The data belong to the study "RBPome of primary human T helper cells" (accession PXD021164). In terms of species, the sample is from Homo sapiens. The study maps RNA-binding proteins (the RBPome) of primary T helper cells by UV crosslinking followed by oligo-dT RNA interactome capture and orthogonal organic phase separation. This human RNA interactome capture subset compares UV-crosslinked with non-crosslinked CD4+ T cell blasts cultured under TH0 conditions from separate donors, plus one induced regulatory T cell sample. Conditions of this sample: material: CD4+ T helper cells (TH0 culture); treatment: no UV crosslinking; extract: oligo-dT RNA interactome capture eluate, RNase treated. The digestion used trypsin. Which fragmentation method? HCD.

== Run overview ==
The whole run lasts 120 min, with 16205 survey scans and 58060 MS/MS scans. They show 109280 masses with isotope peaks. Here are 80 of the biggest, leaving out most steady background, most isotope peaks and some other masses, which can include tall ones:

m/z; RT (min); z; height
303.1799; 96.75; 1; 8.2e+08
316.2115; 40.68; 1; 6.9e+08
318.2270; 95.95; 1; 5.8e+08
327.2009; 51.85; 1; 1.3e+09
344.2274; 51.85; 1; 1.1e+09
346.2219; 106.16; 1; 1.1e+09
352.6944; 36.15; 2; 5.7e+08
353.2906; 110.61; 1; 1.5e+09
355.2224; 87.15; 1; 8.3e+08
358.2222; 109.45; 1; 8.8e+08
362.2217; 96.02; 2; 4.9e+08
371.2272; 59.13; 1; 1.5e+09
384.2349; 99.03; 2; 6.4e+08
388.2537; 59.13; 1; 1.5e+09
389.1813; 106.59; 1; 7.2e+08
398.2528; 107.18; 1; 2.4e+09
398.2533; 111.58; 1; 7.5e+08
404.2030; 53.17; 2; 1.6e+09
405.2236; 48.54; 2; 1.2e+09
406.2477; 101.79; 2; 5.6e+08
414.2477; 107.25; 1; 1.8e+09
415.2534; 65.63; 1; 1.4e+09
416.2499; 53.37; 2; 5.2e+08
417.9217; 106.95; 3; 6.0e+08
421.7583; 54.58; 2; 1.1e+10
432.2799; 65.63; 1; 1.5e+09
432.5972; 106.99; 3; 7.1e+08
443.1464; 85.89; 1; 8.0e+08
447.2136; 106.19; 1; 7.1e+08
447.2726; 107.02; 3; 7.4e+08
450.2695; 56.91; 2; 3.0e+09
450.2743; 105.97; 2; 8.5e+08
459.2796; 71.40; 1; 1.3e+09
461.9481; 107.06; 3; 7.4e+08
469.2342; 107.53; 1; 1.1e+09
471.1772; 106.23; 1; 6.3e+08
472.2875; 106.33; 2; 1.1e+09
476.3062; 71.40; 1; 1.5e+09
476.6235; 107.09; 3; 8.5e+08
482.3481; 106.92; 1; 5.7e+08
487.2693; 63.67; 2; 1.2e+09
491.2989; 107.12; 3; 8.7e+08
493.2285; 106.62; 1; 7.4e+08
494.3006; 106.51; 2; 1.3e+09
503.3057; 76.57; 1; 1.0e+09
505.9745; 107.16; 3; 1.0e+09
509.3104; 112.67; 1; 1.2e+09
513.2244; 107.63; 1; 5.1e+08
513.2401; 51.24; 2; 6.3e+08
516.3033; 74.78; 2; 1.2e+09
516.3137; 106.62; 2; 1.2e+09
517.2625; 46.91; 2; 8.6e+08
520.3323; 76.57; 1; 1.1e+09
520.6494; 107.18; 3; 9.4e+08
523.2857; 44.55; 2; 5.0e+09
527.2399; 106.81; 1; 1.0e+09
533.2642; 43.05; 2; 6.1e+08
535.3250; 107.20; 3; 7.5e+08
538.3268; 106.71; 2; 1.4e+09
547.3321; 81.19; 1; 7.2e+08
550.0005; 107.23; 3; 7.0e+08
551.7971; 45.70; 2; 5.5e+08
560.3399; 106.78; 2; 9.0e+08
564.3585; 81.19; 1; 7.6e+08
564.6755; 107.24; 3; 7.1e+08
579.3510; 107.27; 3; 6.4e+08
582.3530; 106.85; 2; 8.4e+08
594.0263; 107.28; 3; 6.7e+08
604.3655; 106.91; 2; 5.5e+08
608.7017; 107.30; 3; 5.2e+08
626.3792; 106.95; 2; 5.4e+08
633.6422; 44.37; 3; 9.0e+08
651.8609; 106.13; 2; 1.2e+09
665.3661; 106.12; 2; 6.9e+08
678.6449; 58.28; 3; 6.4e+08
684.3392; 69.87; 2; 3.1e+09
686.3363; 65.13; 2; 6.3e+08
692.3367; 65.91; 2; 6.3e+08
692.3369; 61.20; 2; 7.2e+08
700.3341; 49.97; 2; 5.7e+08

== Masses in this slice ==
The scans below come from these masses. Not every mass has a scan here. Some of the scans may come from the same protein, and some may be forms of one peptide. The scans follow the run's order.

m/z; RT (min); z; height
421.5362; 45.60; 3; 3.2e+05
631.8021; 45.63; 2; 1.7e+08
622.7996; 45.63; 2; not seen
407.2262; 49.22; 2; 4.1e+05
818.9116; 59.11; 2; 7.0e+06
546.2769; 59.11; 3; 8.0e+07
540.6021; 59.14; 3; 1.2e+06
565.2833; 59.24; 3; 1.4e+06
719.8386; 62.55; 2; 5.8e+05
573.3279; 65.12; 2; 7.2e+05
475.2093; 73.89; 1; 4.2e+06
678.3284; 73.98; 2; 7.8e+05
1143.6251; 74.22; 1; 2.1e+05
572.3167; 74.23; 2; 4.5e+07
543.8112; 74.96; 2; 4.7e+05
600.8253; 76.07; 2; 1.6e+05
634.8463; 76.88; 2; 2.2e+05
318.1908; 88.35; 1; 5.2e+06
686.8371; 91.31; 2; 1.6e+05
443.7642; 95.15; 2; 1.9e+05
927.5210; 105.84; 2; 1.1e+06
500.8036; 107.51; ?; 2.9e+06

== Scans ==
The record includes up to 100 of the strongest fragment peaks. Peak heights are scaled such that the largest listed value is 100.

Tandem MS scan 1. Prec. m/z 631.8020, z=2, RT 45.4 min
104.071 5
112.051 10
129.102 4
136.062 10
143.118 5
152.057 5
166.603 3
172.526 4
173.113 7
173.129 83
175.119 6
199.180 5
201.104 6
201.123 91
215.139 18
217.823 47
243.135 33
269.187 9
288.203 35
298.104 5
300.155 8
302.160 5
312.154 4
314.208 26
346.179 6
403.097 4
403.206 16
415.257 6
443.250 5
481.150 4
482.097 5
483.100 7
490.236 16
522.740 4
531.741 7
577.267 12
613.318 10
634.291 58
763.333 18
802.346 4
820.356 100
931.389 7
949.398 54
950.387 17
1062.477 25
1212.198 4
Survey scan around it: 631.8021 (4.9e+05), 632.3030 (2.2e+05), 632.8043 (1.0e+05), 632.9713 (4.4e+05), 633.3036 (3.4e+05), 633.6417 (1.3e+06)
Candidate peptides: {"SLLEGEGSSGGGGR": 0.99}
From: Keratin, type I cytoskeletal 10 (KRT10, P13645) (or a close relative), a common contaminant
Fragment assignments:
175.12 y1+
346.18 y4+
403.21 y5+
490.24 y6+
577.27 y7+
634.29 y8+
763.33 y9+
820.36 y10+
949.40 y11+
1062.48 y12+
531.74 y12++
201.12 b2+
314.21 b3+
443.25 b4+
802.35 y10-H2O+
931.39 y11-H2O+
522.74 y12-H2O++
173.13 a2+
415.26 a4+
215.14 int(LE-CO)
243.14 int(LE)
300.16 int(LEG)

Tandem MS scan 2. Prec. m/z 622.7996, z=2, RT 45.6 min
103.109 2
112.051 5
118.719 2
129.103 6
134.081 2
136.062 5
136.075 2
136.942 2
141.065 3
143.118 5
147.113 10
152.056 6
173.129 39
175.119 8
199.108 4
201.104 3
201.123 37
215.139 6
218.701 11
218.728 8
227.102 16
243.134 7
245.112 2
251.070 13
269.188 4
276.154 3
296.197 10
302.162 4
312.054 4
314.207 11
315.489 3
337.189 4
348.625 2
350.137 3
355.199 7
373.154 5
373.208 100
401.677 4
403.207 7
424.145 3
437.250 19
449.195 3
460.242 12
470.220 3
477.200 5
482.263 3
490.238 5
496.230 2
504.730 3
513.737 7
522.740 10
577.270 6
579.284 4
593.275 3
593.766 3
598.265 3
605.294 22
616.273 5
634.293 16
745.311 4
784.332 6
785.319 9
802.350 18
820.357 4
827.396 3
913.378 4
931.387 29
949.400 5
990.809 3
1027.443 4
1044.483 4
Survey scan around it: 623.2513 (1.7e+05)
Compared with scan 1, the neutral mass is about 18.00 Da lighter. Recurring here: scan 1's b2+, b3+, y1+, y5+, y6+, y7+ and y8+. Shifted by that mass, divided by the ion's charge: scan 1's y10+ to 802.35, y11+ to 931.39, y12+ to 1044.48, y12++ to 522.74.
Candidate peptides: {"SLLEGE[-18.0106]GSSGGGGR": 0.90}
From: Keratin, type I cytoskeletal 10 (KRT10, P13645) (or a close relative), a common contaminant
Fragment assignments:
175.12 y1+
403.21 y5+
490.24 y6+
577.27 y7+
634.29 y8+
802.35 y10+
401.68 y10++
931.39 y11+
1044.48 y12+
522.74 y12++
579.28 y13++
201.12 b2+
314.21 b3+
616.27 y8-H2O+
784.33 y10-H2O+
785.32 y10-NH3+
913.38 y11-H2O+
1027.44 y12-NH3+
513.74 y12-H2O++
296.20 b3-H2O+
482.26 b5-H2O+
173.13 a2+
215.14 int(LE-CO)
243.13 int(LE)

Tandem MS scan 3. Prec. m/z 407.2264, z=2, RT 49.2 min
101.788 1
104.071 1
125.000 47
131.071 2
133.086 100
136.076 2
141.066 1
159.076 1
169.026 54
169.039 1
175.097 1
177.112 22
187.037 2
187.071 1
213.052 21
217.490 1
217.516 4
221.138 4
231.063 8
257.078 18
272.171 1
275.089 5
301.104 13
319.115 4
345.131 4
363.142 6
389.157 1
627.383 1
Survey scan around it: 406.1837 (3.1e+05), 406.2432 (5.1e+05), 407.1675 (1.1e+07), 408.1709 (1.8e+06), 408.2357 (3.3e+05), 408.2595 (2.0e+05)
Candidate peptides: {"GEEIIPR": 0.45, "GEELLPR": 0.45}
From: Huntingtin-interacting protein 1 (HIP1, O00291) (or a close relative)
Fragment assignments (top candidate):
272.17 y2+
627.38 y5+
187.07 b2+
159.08 a2+

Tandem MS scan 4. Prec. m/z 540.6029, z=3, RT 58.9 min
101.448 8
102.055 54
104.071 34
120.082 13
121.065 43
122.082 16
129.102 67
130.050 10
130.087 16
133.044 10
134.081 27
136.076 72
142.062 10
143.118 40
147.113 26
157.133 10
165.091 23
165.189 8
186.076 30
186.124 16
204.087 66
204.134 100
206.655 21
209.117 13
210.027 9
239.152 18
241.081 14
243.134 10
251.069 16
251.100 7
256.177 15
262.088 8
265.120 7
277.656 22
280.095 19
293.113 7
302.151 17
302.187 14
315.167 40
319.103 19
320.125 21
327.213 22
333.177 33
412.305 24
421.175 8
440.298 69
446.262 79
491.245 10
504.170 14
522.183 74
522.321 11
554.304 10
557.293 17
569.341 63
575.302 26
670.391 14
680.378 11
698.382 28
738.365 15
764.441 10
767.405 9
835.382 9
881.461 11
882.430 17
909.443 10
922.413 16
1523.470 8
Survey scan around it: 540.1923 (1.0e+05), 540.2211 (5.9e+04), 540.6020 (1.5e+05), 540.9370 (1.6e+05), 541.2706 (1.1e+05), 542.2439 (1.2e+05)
Candidate peptides: {"VRALEESN[-17.0265]YELEGK": 0.75}
From: Keratin, type I cytoskeletal 10 (KRT10, P13645) (or a close relative), a common contaminant, if the peptide is right
Fragment assignments:
147.11 y1+
204.13 y2+
333.18 y3+
446.26 y4+
575.30 y5+
738.37 y6+
835.38 y7+
922.41 y8+
256.18 b2+
327.21 b3+
440.30 b4+
569.34 b5+
698.38 b6+
882.43 b8+
129.10 y1-H2O+
130.09 y1-NH3+
186.12 y2-H2O+
315.17 y3-H2O+
557.29 y5-H2O+
239.15 b2-NH3+
680.38 b6-H2O+
767.41 b7-H2O+
412.31 a4+
670.39 a6+
243.13 int(LE)
265.12 int(YE-CO)
293.11 int(YE)
102.06 immonium E
136.08 immonium Y

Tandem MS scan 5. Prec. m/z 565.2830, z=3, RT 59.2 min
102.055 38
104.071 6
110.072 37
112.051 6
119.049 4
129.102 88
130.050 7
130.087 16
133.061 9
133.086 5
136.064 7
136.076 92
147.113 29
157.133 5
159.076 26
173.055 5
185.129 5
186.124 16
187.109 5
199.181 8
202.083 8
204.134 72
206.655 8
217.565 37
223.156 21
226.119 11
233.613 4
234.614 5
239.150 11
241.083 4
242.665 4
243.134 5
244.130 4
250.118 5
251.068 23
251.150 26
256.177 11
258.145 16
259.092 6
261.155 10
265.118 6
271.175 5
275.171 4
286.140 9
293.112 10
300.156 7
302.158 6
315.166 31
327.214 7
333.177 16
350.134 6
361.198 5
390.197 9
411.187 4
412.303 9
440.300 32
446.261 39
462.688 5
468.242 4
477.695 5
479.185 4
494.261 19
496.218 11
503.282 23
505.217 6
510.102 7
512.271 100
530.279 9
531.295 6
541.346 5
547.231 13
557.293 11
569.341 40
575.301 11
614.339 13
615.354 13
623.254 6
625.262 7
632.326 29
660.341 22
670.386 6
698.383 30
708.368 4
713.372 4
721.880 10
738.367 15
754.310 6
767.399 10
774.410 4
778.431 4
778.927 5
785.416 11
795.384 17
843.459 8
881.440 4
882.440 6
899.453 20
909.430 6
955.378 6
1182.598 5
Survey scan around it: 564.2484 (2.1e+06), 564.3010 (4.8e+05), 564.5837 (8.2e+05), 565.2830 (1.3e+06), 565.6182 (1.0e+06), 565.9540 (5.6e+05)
Candidate peptides: {"VRALEESNYE[+57.0215]LEGK": 0.70}
From: Keratin, type I cytoskeletal 10 (KRT10, P13645) (or a close relative), a common contaminant, if the peptide is right
Fragment assignments:
147.11 y1+
204.13 y2+
333.18 y3+
446.26 y4+
632.33 y5+
795.38 y6+
909.43 y7+
256.18 b2+
327.21 b3+
440.30 b4+
569.34 b5+
698.38 b6+
785.42 b7+
899.45 b8+
129.10 y1-H2O+
130.09 y1-NH3+
186.12 y2-H2O+
187.11 y2-NH3+
315.17 y3-H2O+
239.15 b2-NH3+
767.40 b7-H2O+
881.44 b8-H2O+
882.44 b8-NH3+
412.30 a4+
541.35 a5+
670.39 a6+
300.16 int(LEG)
102.06 immonium E
136.08 immonium Y

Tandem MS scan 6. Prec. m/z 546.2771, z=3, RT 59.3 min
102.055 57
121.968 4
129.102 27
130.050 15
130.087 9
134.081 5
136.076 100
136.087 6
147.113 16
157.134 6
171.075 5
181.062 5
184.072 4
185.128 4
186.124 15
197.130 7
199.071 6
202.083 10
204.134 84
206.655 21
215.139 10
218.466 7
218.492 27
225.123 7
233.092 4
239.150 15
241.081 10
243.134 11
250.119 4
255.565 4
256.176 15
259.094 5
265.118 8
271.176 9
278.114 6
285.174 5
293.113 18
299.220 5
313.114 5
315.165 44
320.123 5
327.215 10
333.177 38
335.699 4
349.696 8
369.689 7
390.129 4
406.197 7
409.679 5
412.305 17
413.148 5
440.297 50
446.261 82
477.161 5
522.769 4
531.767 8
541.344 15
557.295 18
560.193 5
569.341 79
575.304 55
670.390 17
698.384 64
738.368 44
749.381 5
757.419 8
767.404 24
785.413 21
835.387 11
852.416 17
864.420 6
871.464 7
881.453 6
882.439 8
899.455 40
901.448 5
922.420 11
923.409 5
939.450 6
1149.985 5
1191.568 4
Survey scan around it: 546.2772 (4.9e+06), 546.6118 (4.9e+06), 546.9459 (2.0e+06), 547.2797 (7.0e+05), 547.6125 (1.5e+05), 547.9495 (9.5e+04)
Candidate peptides: {"VRALEESNYELEGK": 0.99}
From: Keratin, type I cytoskeletal 10 (KRT10, P13645) (or a close relative), a common contaminant
Fragment assignments:
147.11 y1+
204.13 y2+
333.18 y3+
446.26 y4+
575.30 y5+
738.37 y6+
369.69 y6++
852.42 y7+
939.45 y8+
256.18 b2+
327.22 b3+
440.30 b4+
569.34 b5+
285.17 b5++
698.38 b6+
349.70 b6++
785.41 b7+
899.46 b8+
531.77 b9++
1191.57 b10+
129.10 y1-H2O+
130.09 y1-NH3+
186.12 y2-H2O+
315.17 y3-H2O+
557.30 y5-H2O+
835.39 y7-NH3+
922.42 y8-NH3+
239.15 b2-NH3+
767.40 b7-H2O+
881.45 b8-H2O+
882.44 b8-NH3+
299.22 a3+
412.31 a4+
541.34 a5+
670.39 a6+
757.42 a7+
871.46 a8+
157.13 int(AL-CO)
184.07 int(SN-H2O)
185.13 int(AL)
202.08 int(SN)
215.14 int(LE-CO)
225.12 int(LE-H2O)
241.08 int(EE-H2O)
243.13 int(LE)
250.12 int(NY-CO)
259.09 int(EE)
265.12 int(YE-CO)
278.11 int(NY)
293.11 int(YE)
406.20 int(YEL)
102.06 immonium E
136.08 immonium Y

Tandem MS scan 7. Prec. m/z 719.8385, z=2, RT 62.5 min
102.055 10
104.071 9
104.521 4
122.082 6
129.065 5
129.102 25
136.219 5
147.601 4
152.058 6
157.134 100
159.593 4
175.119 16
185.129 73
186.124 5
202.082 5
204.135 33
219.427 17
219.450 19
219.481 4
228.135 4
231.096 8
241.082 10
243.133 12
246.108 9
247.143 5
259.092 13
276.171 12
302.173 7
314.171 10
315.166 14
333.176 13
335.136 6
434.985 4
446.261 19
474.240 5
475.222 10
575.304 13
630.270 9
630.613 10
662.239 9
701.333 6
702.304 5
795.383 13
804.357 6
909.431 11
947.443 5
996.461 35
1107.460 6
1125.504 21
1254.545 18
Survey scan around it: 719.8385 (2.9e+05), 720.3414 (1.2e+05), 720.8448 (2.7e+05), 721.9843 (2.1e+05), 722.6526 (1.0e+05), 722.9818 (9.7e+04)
Against scan 6, the neutral mass is about 198.15 Da lighter. Shared peaks include that scan's y2+, y3+ and y4+.
Candidate peptides: {"ALEESNYE[+57.0215]LEGK": 0.50}
From: Keratin, type I cytoskeletal 10 (KRT10, P13645) (or a close relative), a common contaminant, if the peptide is right
Fragment assignments:
204.14 y2+
333.18 y3+
446.26 y4+
795.38 y6+
909.43 y7+
996.46 y8+
1125.50 y9+
1254.55 y10+
185.13 b2+
314.17 b3+
129.10 y1-H2O+
186.12 y2-H2O+
315.17 y3-H2O+
157.13 a2+
202.08 int(SN)
231.10 int(EE-CO)
241.08 int(EE-H2O)
243.13 int(LE)
259.09 int(EE)
102.06 immonium E

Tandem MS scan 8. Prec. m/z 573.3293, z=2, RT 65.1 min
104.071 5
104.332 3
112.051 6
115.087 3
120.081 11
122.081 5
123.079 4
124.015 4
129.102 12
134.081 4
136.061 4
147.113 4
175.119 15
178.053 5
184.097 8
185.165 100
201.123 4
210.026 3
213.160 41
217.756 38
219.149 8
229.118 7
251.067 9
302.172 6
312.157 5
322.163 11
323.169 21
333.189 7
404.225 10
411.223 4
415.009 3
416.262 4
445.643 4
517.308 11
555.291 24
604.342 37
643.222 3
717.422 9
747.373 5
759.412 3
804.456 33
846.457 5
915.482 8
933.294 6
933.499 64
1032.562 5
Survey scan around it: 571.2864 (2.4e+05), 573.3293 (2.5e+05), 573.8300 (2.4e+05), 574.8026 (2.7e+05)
Candidate peptides: {"LVESLSTQIR": 0.99}
From: RAS protein activator like-3 (RASAL3, Q86YV0)
Fragment assignments:
175.12 y1+
416.26 y3+
517.31 y4+
604.34 y5+
717.42 y6+
804.46 y7+
933.50 y8+
1032.56 y9+
213.16 b2+
915.48 y8-H2O+
411.22 b4-H2O+
185.17 a2+
201.12 int(SL)
229.12 int(VE)
302.17 int(LST)

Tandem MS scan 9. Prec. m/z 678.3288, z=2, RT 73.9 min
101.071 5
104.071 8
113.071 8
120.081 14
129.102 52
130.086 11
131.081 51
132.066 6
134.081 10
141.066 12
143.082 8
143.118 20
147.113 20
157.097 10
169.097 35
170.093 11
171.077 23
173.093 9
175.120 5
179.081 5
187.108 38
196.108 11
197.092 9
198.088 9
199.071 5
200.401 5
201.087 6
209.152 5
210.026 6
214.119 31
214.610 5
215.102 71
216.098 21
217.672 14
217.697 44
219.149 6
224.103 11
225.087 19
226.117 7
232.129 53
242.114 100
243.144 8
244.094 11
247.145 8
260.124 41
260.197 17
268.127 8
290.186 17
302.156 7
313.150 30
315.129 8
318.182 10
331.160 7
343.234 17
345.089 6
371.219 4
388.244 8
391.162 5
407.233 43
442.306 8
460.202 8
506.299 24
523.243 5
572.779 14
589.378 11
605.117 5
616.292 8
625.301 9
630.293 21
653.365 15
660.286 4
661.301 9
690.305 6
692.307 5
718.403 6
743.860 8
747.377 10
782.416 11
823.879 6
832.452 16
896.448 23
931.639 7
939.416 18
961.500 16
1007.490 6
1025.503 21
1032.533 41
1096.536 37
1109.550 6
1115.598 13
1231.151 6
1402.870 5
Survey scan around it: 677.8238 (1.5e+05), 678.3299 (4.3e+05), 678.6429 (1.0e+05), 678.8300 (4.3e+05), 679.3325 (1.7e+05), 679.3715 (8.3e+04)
Candidate peptides: {"[+57.0215]-TTAENEFVM[+15.9949]LK": 0.70}
From: Keratin, type II cytoskeletal 5 (KRT5, P13647) (or a close relative), a common contaminant, if the peptide is right
Fragment assignments:
147.11 y1+
260.20 y2+
407.23 y3+
506.30 y4+
653.37 y5+
782.42 y6+
896.45 y7+
1025.50 y8+
1096.54 y9+
260.12 b2+
331.16 b3+
460.20 b4+
129.10 y1-H2O+
130.09 y1-NH3+
343.23 y3-CH4SO+
442.31 y4-CH4SO+
832.45 y7-CH4SO+
961.50 y8-CH4SO+
1007.49 y8-H2O+
1032.53 y9-CH4SO+
242.11 b2-H2O+
313.15 b3-H2O+
131.08 a1+
232.13 a2+
315.13 int(AEN)
391.16 int(NEF)
120.08 immonium F

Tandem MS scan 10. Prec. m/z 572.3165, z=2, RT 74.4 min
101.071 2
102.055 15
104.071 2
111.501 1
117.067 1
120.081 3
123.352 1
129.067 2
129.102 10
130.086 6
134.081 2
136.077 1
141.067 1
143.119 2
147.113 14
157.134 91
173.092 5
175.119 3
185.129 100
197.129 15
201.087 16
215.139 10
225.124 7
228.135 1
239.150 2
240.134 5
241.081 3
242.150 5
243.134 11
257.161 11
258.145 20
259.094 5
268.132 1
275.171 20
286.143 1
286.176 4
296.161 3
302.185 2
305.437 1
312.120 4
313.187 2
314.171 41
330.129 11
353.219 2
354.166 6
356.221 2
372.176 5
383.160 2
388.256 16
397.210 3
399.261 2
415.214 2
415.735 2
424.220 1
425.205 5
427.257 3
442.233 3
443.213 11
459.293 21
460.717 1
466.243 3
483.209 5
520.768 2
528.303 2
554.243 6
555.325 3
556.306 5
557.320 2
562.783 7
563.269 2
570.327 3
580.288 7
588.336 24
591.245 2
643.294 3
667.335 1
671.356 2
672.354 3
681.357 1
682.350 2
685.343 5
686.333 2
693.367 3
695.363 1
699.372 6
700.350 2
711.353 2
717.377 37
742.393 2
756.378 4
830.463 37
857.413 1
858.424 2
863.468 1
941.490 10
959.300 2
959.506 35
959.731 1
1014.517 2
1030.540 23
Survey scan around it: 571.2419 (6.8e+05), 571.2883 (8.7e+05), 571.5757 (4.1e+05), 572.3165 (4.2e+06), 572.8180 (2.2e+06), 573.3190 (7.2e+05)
Candidate peptides: {"LAELEEALQK": 0.99}
From: Keratin, type II cytoskeletal 5 (KRT5, P13647) (or a close relative), a common contaminant
Fragment assignments:
147.11 y1+
275.17 y2+
388.26 y3+
459.29 y4+
588.34 y5+
717.38 y6+
830.46 y7+
415.74 y7++
959.51 y8+
1030.54 y9+
185.13 b2+
314.17 b3+
427.26 b4+
685.34 b6+
756.38 b7+
129.10 y1-H2O+
130.09 y1-NH3+
257.16 y2-H2O+
258.15 y2-NH3+
570.33 y5-H2O+
699.37 y6-H2O+
700.35 y6-NH3+
941.49 y8-H2O+
296.16 b3-H2O+
667.34 b6-H2O+
157.13 a2+
286.18 a3+
399.26 a4+
173.09 int(AE-CO)
201.09 int(AE)
215.14 int(EL-CO)
225.12 int(EL-H2O)
241.08 int(EE-H2O)
242.15 int(LQ)
243.13 int(EL)
259.09 int(EE)
312.12 int(EEA-H2O)
313.19 int(ALQ)
330.13 int(EEA)
354.17 int(ELE-H2O)
372.18 int(ELE)
442.23 int(EALQ)
443.21 int(AELE)
101.07 immonium Q
102.06 immonium E

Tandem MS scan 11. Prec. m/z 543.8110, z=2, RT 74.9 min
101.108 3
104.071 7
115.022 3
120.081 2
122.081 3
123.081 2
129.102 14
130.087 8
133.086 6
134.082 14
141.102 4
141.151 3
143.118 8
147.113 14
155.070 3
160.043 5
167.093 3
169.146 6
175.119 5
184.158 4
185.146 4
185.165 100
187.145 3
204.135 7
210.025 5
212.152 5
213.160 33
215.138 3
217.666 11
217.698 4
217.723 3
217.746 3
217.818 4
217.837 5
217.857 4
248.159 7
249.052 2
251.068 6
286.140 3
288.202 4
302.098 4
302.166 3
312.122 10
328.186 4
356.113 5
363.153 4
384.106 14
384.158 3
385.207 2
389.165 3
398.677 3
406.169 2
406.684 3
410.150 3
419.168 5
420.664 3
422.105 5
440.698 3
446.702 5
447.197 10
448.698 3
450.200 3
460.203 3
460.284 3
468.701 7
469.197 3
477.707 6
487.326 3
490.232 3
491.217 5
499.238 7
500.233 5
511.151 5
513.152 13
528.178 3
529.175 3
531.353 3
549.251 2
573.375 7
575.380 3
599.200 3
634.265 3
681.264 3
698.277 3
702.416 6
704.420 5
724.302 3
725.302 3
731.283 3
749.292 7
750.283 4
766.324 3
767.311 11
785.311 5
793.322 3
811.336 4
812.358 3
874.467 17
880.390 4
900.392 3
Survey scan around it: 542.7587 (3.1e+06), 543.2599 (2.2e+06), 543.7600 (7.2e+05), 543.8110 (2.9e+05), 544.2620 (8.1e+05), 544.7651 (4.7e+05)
Candidate peptides: {"VLD[+57.0215]ELTLAR": 0.60}
From: Keratin, type I cytoskeletal 14 (KRT14, P02533) (or a close relative), a common contaminant, if the peptide is right
Fragment assignments:
175.12 y1+
460.28 y4+
573.38 y5+
702.42 y6+
874.47 y7+
213.16 b2+
385.21 b3+
185.17 a2+

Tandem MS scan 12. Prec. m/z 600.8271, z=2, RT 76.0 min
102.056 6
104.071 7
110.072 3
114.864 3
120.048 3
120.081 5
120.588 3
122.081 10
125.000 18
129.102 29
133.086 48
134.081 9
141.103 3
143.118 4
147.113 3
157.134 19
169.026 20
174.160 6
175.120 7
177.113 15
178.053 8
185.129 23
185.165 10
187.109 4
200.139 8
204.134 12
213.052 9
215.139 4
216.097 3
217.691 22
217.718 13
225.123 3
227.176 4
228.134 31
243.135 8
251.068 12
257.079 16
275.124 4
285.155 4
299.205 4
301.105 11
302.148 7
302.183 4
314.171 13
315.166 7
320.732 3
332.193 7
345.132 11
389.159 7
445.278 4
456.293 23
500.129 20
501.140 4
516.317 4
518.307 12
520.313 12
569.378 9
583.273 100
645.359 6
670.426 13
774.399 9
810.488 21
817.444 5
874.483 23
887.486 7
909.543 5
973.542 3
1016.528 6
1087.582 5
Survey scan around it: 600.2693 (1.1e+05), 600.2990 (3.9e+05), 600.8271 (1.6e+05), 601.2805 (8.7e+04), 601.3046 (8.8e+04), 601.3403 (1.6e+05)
Candidate peptides: unknown

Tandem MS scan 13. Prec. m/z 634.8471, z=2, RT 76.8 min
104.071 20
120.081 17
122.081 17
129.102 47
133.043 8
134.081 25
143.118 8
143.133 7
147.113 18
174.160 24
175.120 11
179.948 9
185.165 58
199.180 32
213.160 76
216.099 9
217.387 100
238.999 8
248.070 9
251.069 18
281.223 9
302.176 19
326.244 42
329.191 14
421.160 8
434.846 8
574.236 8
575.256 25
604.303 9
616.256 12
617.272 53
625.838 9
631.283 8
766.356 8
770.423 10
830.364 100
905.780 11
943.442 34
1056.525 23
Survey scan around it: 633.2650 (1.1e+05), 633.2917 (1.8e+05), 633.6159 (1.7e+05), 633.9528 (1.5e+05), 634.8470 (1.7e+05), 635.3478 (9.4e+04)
Candidate peptides: {"LVLLGGEEEGPR": 0.80}
From: RAS protein activator like-3 (RASAL3, Q86YV0), if the peptide is right
Fragment assignments:
175.12 y1+
329.19 y3+
830.36 y8+
943.44 y9+
1056.53 y10+
213.16 b2+
326.24 b3+
185.17 a2+
625.84 precursor-H2O++

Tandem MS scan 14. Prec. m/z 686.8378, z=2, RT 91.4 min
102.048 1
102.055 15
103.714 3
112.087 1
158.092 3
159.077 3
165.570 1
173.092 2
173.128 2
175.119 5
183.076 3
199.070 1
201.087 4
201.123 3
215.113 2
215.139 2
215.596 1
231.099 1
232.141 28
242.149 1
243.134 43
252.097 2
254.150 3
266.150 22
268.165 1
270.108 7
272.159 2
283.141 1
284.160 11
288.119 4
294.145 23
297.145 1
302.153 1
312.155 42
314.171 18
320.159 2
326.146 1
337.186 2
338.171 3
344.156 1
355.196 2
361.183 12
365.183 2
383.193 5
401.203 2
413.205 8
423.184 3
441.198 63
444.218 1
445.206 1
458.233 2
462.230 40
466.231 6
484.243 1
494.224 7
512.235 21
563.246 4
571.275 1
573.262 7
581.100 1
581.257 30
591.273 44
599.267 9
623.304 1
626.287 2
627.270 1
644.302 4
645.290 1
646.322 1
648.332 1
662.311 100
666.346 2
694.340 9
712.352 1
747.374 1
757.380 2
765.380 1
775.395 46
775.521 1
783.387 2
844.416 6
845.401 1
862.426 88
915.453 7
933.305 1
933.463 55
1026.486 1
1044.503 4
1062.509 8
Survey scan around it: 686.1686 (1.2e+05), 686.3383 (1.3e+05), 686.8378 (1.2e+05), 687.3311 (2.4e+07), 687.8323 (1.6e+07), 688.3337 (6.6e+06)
Candidate peptides: no reliable match

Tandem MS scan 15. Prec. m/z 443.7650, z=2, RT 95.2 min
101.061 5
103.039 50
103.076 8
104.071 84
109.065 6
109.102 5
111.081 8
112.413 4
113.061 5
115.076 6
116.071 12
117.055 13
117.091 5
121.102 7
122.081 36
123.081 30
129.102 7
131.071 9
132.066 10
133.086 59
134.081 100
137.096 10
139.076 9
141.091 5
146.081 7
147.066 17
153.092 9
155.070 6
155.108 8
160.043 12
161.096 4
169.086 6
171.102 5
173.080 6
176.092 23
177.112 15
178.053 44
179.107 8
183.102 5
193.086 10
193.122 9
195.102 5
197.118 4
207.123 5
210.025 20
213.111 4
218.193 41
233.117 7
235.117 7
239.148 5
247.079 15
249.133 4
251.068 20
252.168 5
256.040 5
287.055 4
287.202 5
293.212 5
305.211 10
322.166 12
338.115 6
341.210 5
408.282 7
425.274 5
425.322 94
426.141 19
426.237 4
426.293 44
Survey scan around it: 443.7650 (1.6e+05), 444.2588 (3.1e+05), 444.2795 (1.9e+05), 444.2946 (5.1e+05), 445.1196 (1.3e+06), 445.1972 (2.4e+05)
Candidate peptides: unassigned

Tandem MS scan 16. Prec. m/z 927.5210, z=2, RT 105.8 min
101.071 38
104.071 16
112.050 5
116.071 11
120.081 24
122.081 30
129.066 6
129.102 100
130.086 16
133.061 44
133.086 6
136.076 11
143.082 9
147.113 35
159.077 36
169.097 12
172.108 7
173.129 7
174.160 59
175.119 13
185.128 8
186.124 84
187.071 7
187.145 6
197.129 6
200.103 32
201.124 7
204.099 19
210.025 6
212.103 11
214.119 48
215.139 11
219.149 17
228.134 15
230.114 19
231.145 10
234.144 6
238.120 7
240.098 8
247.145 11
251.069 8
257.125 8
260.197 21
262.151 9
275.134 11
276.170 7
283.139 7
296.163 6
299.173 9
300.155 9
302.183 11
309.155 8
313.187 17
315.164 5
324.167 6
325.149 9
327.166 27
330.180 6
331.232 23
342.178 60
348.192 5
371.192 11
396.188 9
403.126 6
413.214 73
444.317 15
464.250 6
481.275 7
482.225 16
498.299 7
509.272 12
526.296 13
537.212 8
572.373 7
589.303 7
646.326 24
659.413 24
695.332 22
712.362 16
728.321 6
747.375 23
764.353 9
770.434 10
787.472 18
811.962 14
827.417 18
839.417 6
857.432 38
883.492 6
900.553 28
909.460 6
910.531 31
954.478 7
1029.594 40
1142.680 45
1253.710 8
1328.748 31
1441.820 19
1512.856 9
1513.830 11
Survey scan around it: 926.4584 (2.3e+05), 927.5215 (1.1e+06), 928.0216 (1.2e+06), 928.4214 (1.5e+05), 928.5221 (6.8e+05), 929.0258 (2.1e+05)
Candidate peptides: {"NVQALE[+57.0215]IELQSQLALK": 0.90}
From: Keratin, type I cytoskeletal 10 (KRT10, P13645) (or a close relative), a common contaminant
Fragment assignments:
147.11 y1+
260.20 y2+
331.23 y3+
444.32 y4+
572.37 y5+
659.41 y6+
787.47 y7+
900.55 y8+
1029.59 y9+
1142.68 y10+
1328.75 y11+
1441.82 y12+
1512.86 y13+
214.12 b2+
342.18 b3+
413.21 b4+
526.30 b5+
712.36 b6+
954.48 b8+
129.10 y1-H2O+
130.09 y1-NH3+
770.43 y7-NH3+
811.96 y14-H2O++
324.17 b3-H2O+
325.15 b3-NH3+
396.19 b4-NH3+
509.27 b5-NH3+
695.33 b6-NH3+
186.12 a2+
172.11 int(QA-CO)
185.13 int(AL)
200.10 int(QA)
228.13 int(VQ)
299.17 int(VQA)
300.16 int(LE[+57.0215])
313.19 int(QAL)
371.19 int(ALE[+57.0215])
101.07 immonium Q

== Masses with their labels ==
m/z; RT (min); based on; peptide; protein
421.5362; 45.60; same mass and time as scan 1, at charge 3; SLLEGEGSSGGGGR; KRT10 (or a close relative), a contaminant
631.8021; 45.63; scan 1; SLLEGEGSSGGGGR; KRT10 (or a close relative), a contaminant
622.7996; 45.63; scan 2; SLLEGE[-18.0106]GSSGGGGR; KRT10 (or a close relative), a contaminant
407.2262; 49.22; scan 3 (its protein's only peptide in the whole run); GEEIIPR (I or L uncertain); HIP1 (or a close relative) (rests on one peptide)
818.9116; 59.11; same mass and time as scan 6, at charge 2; VRALEESNYELEGK; KRT10 (or a close relative), a contaminant
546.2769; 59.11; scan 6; VRALEESNYELEGK; KRT10 (or a close relative), a contaminant
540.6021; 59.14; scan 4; VRALEESN[-17.0265]YELEGK (uncertain); KRT10 (or a close relative), a contaminant, if the peptide is right
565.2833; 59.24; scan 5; VRALEESNYE[+57.0215]LEGK (uncertain); KRT10 (or a close relative), a contaminant, if the peptide is right
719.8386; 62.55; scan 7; ALEESNYE[+57.0215]LEGK (uncertain); KRT10 (or a close relative), a contaminant, if the peptide is right
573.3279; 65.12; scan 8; LVESLSTQIR; RASAL3
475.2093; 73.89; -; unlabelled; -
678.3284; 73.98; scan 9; [+57.0215]-TTAENEFVM[+15.9949]LK (uncertain); KRT5 (or a close relative), a contaminant, if the peptide is right
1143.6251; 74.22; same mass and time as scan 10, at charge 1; LAELEEALQK; KRT5 (or a close relative), a contaminant
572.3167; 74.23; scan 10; LAELEEALQK; KRT5 (or a close relative), a contaminant
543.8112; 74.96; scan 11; VLD[+57.0215]ELTLAR (uncertain); KRT14 (or a close relative), a contaminant, if the peptide is right
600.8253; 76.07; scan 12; unlabelled; -
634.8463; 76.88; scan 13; LVLLGGEEEGPR (uncertain); RASAL3, if the peptide is right
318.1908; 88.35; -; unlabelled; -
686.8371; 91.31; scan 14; unlabelled; -
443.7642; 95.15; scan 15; unlabelled; -
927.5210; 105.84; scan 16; NVQALE[+57.0215]IELQSQLALK; KRT10 (or a close relative), a contaminant
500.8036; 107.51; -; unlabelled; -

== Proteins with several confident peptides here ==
- Scans 1, 2, 6 and 16: 3 peptides of Keratin, type I cytoskeletal 10 (KRT10, P13645), a common contaminant. These scans cover residues 164-177, 371-386 and 451-464 of its 584 residues. Scans 4, 5 and 7 may belong here too.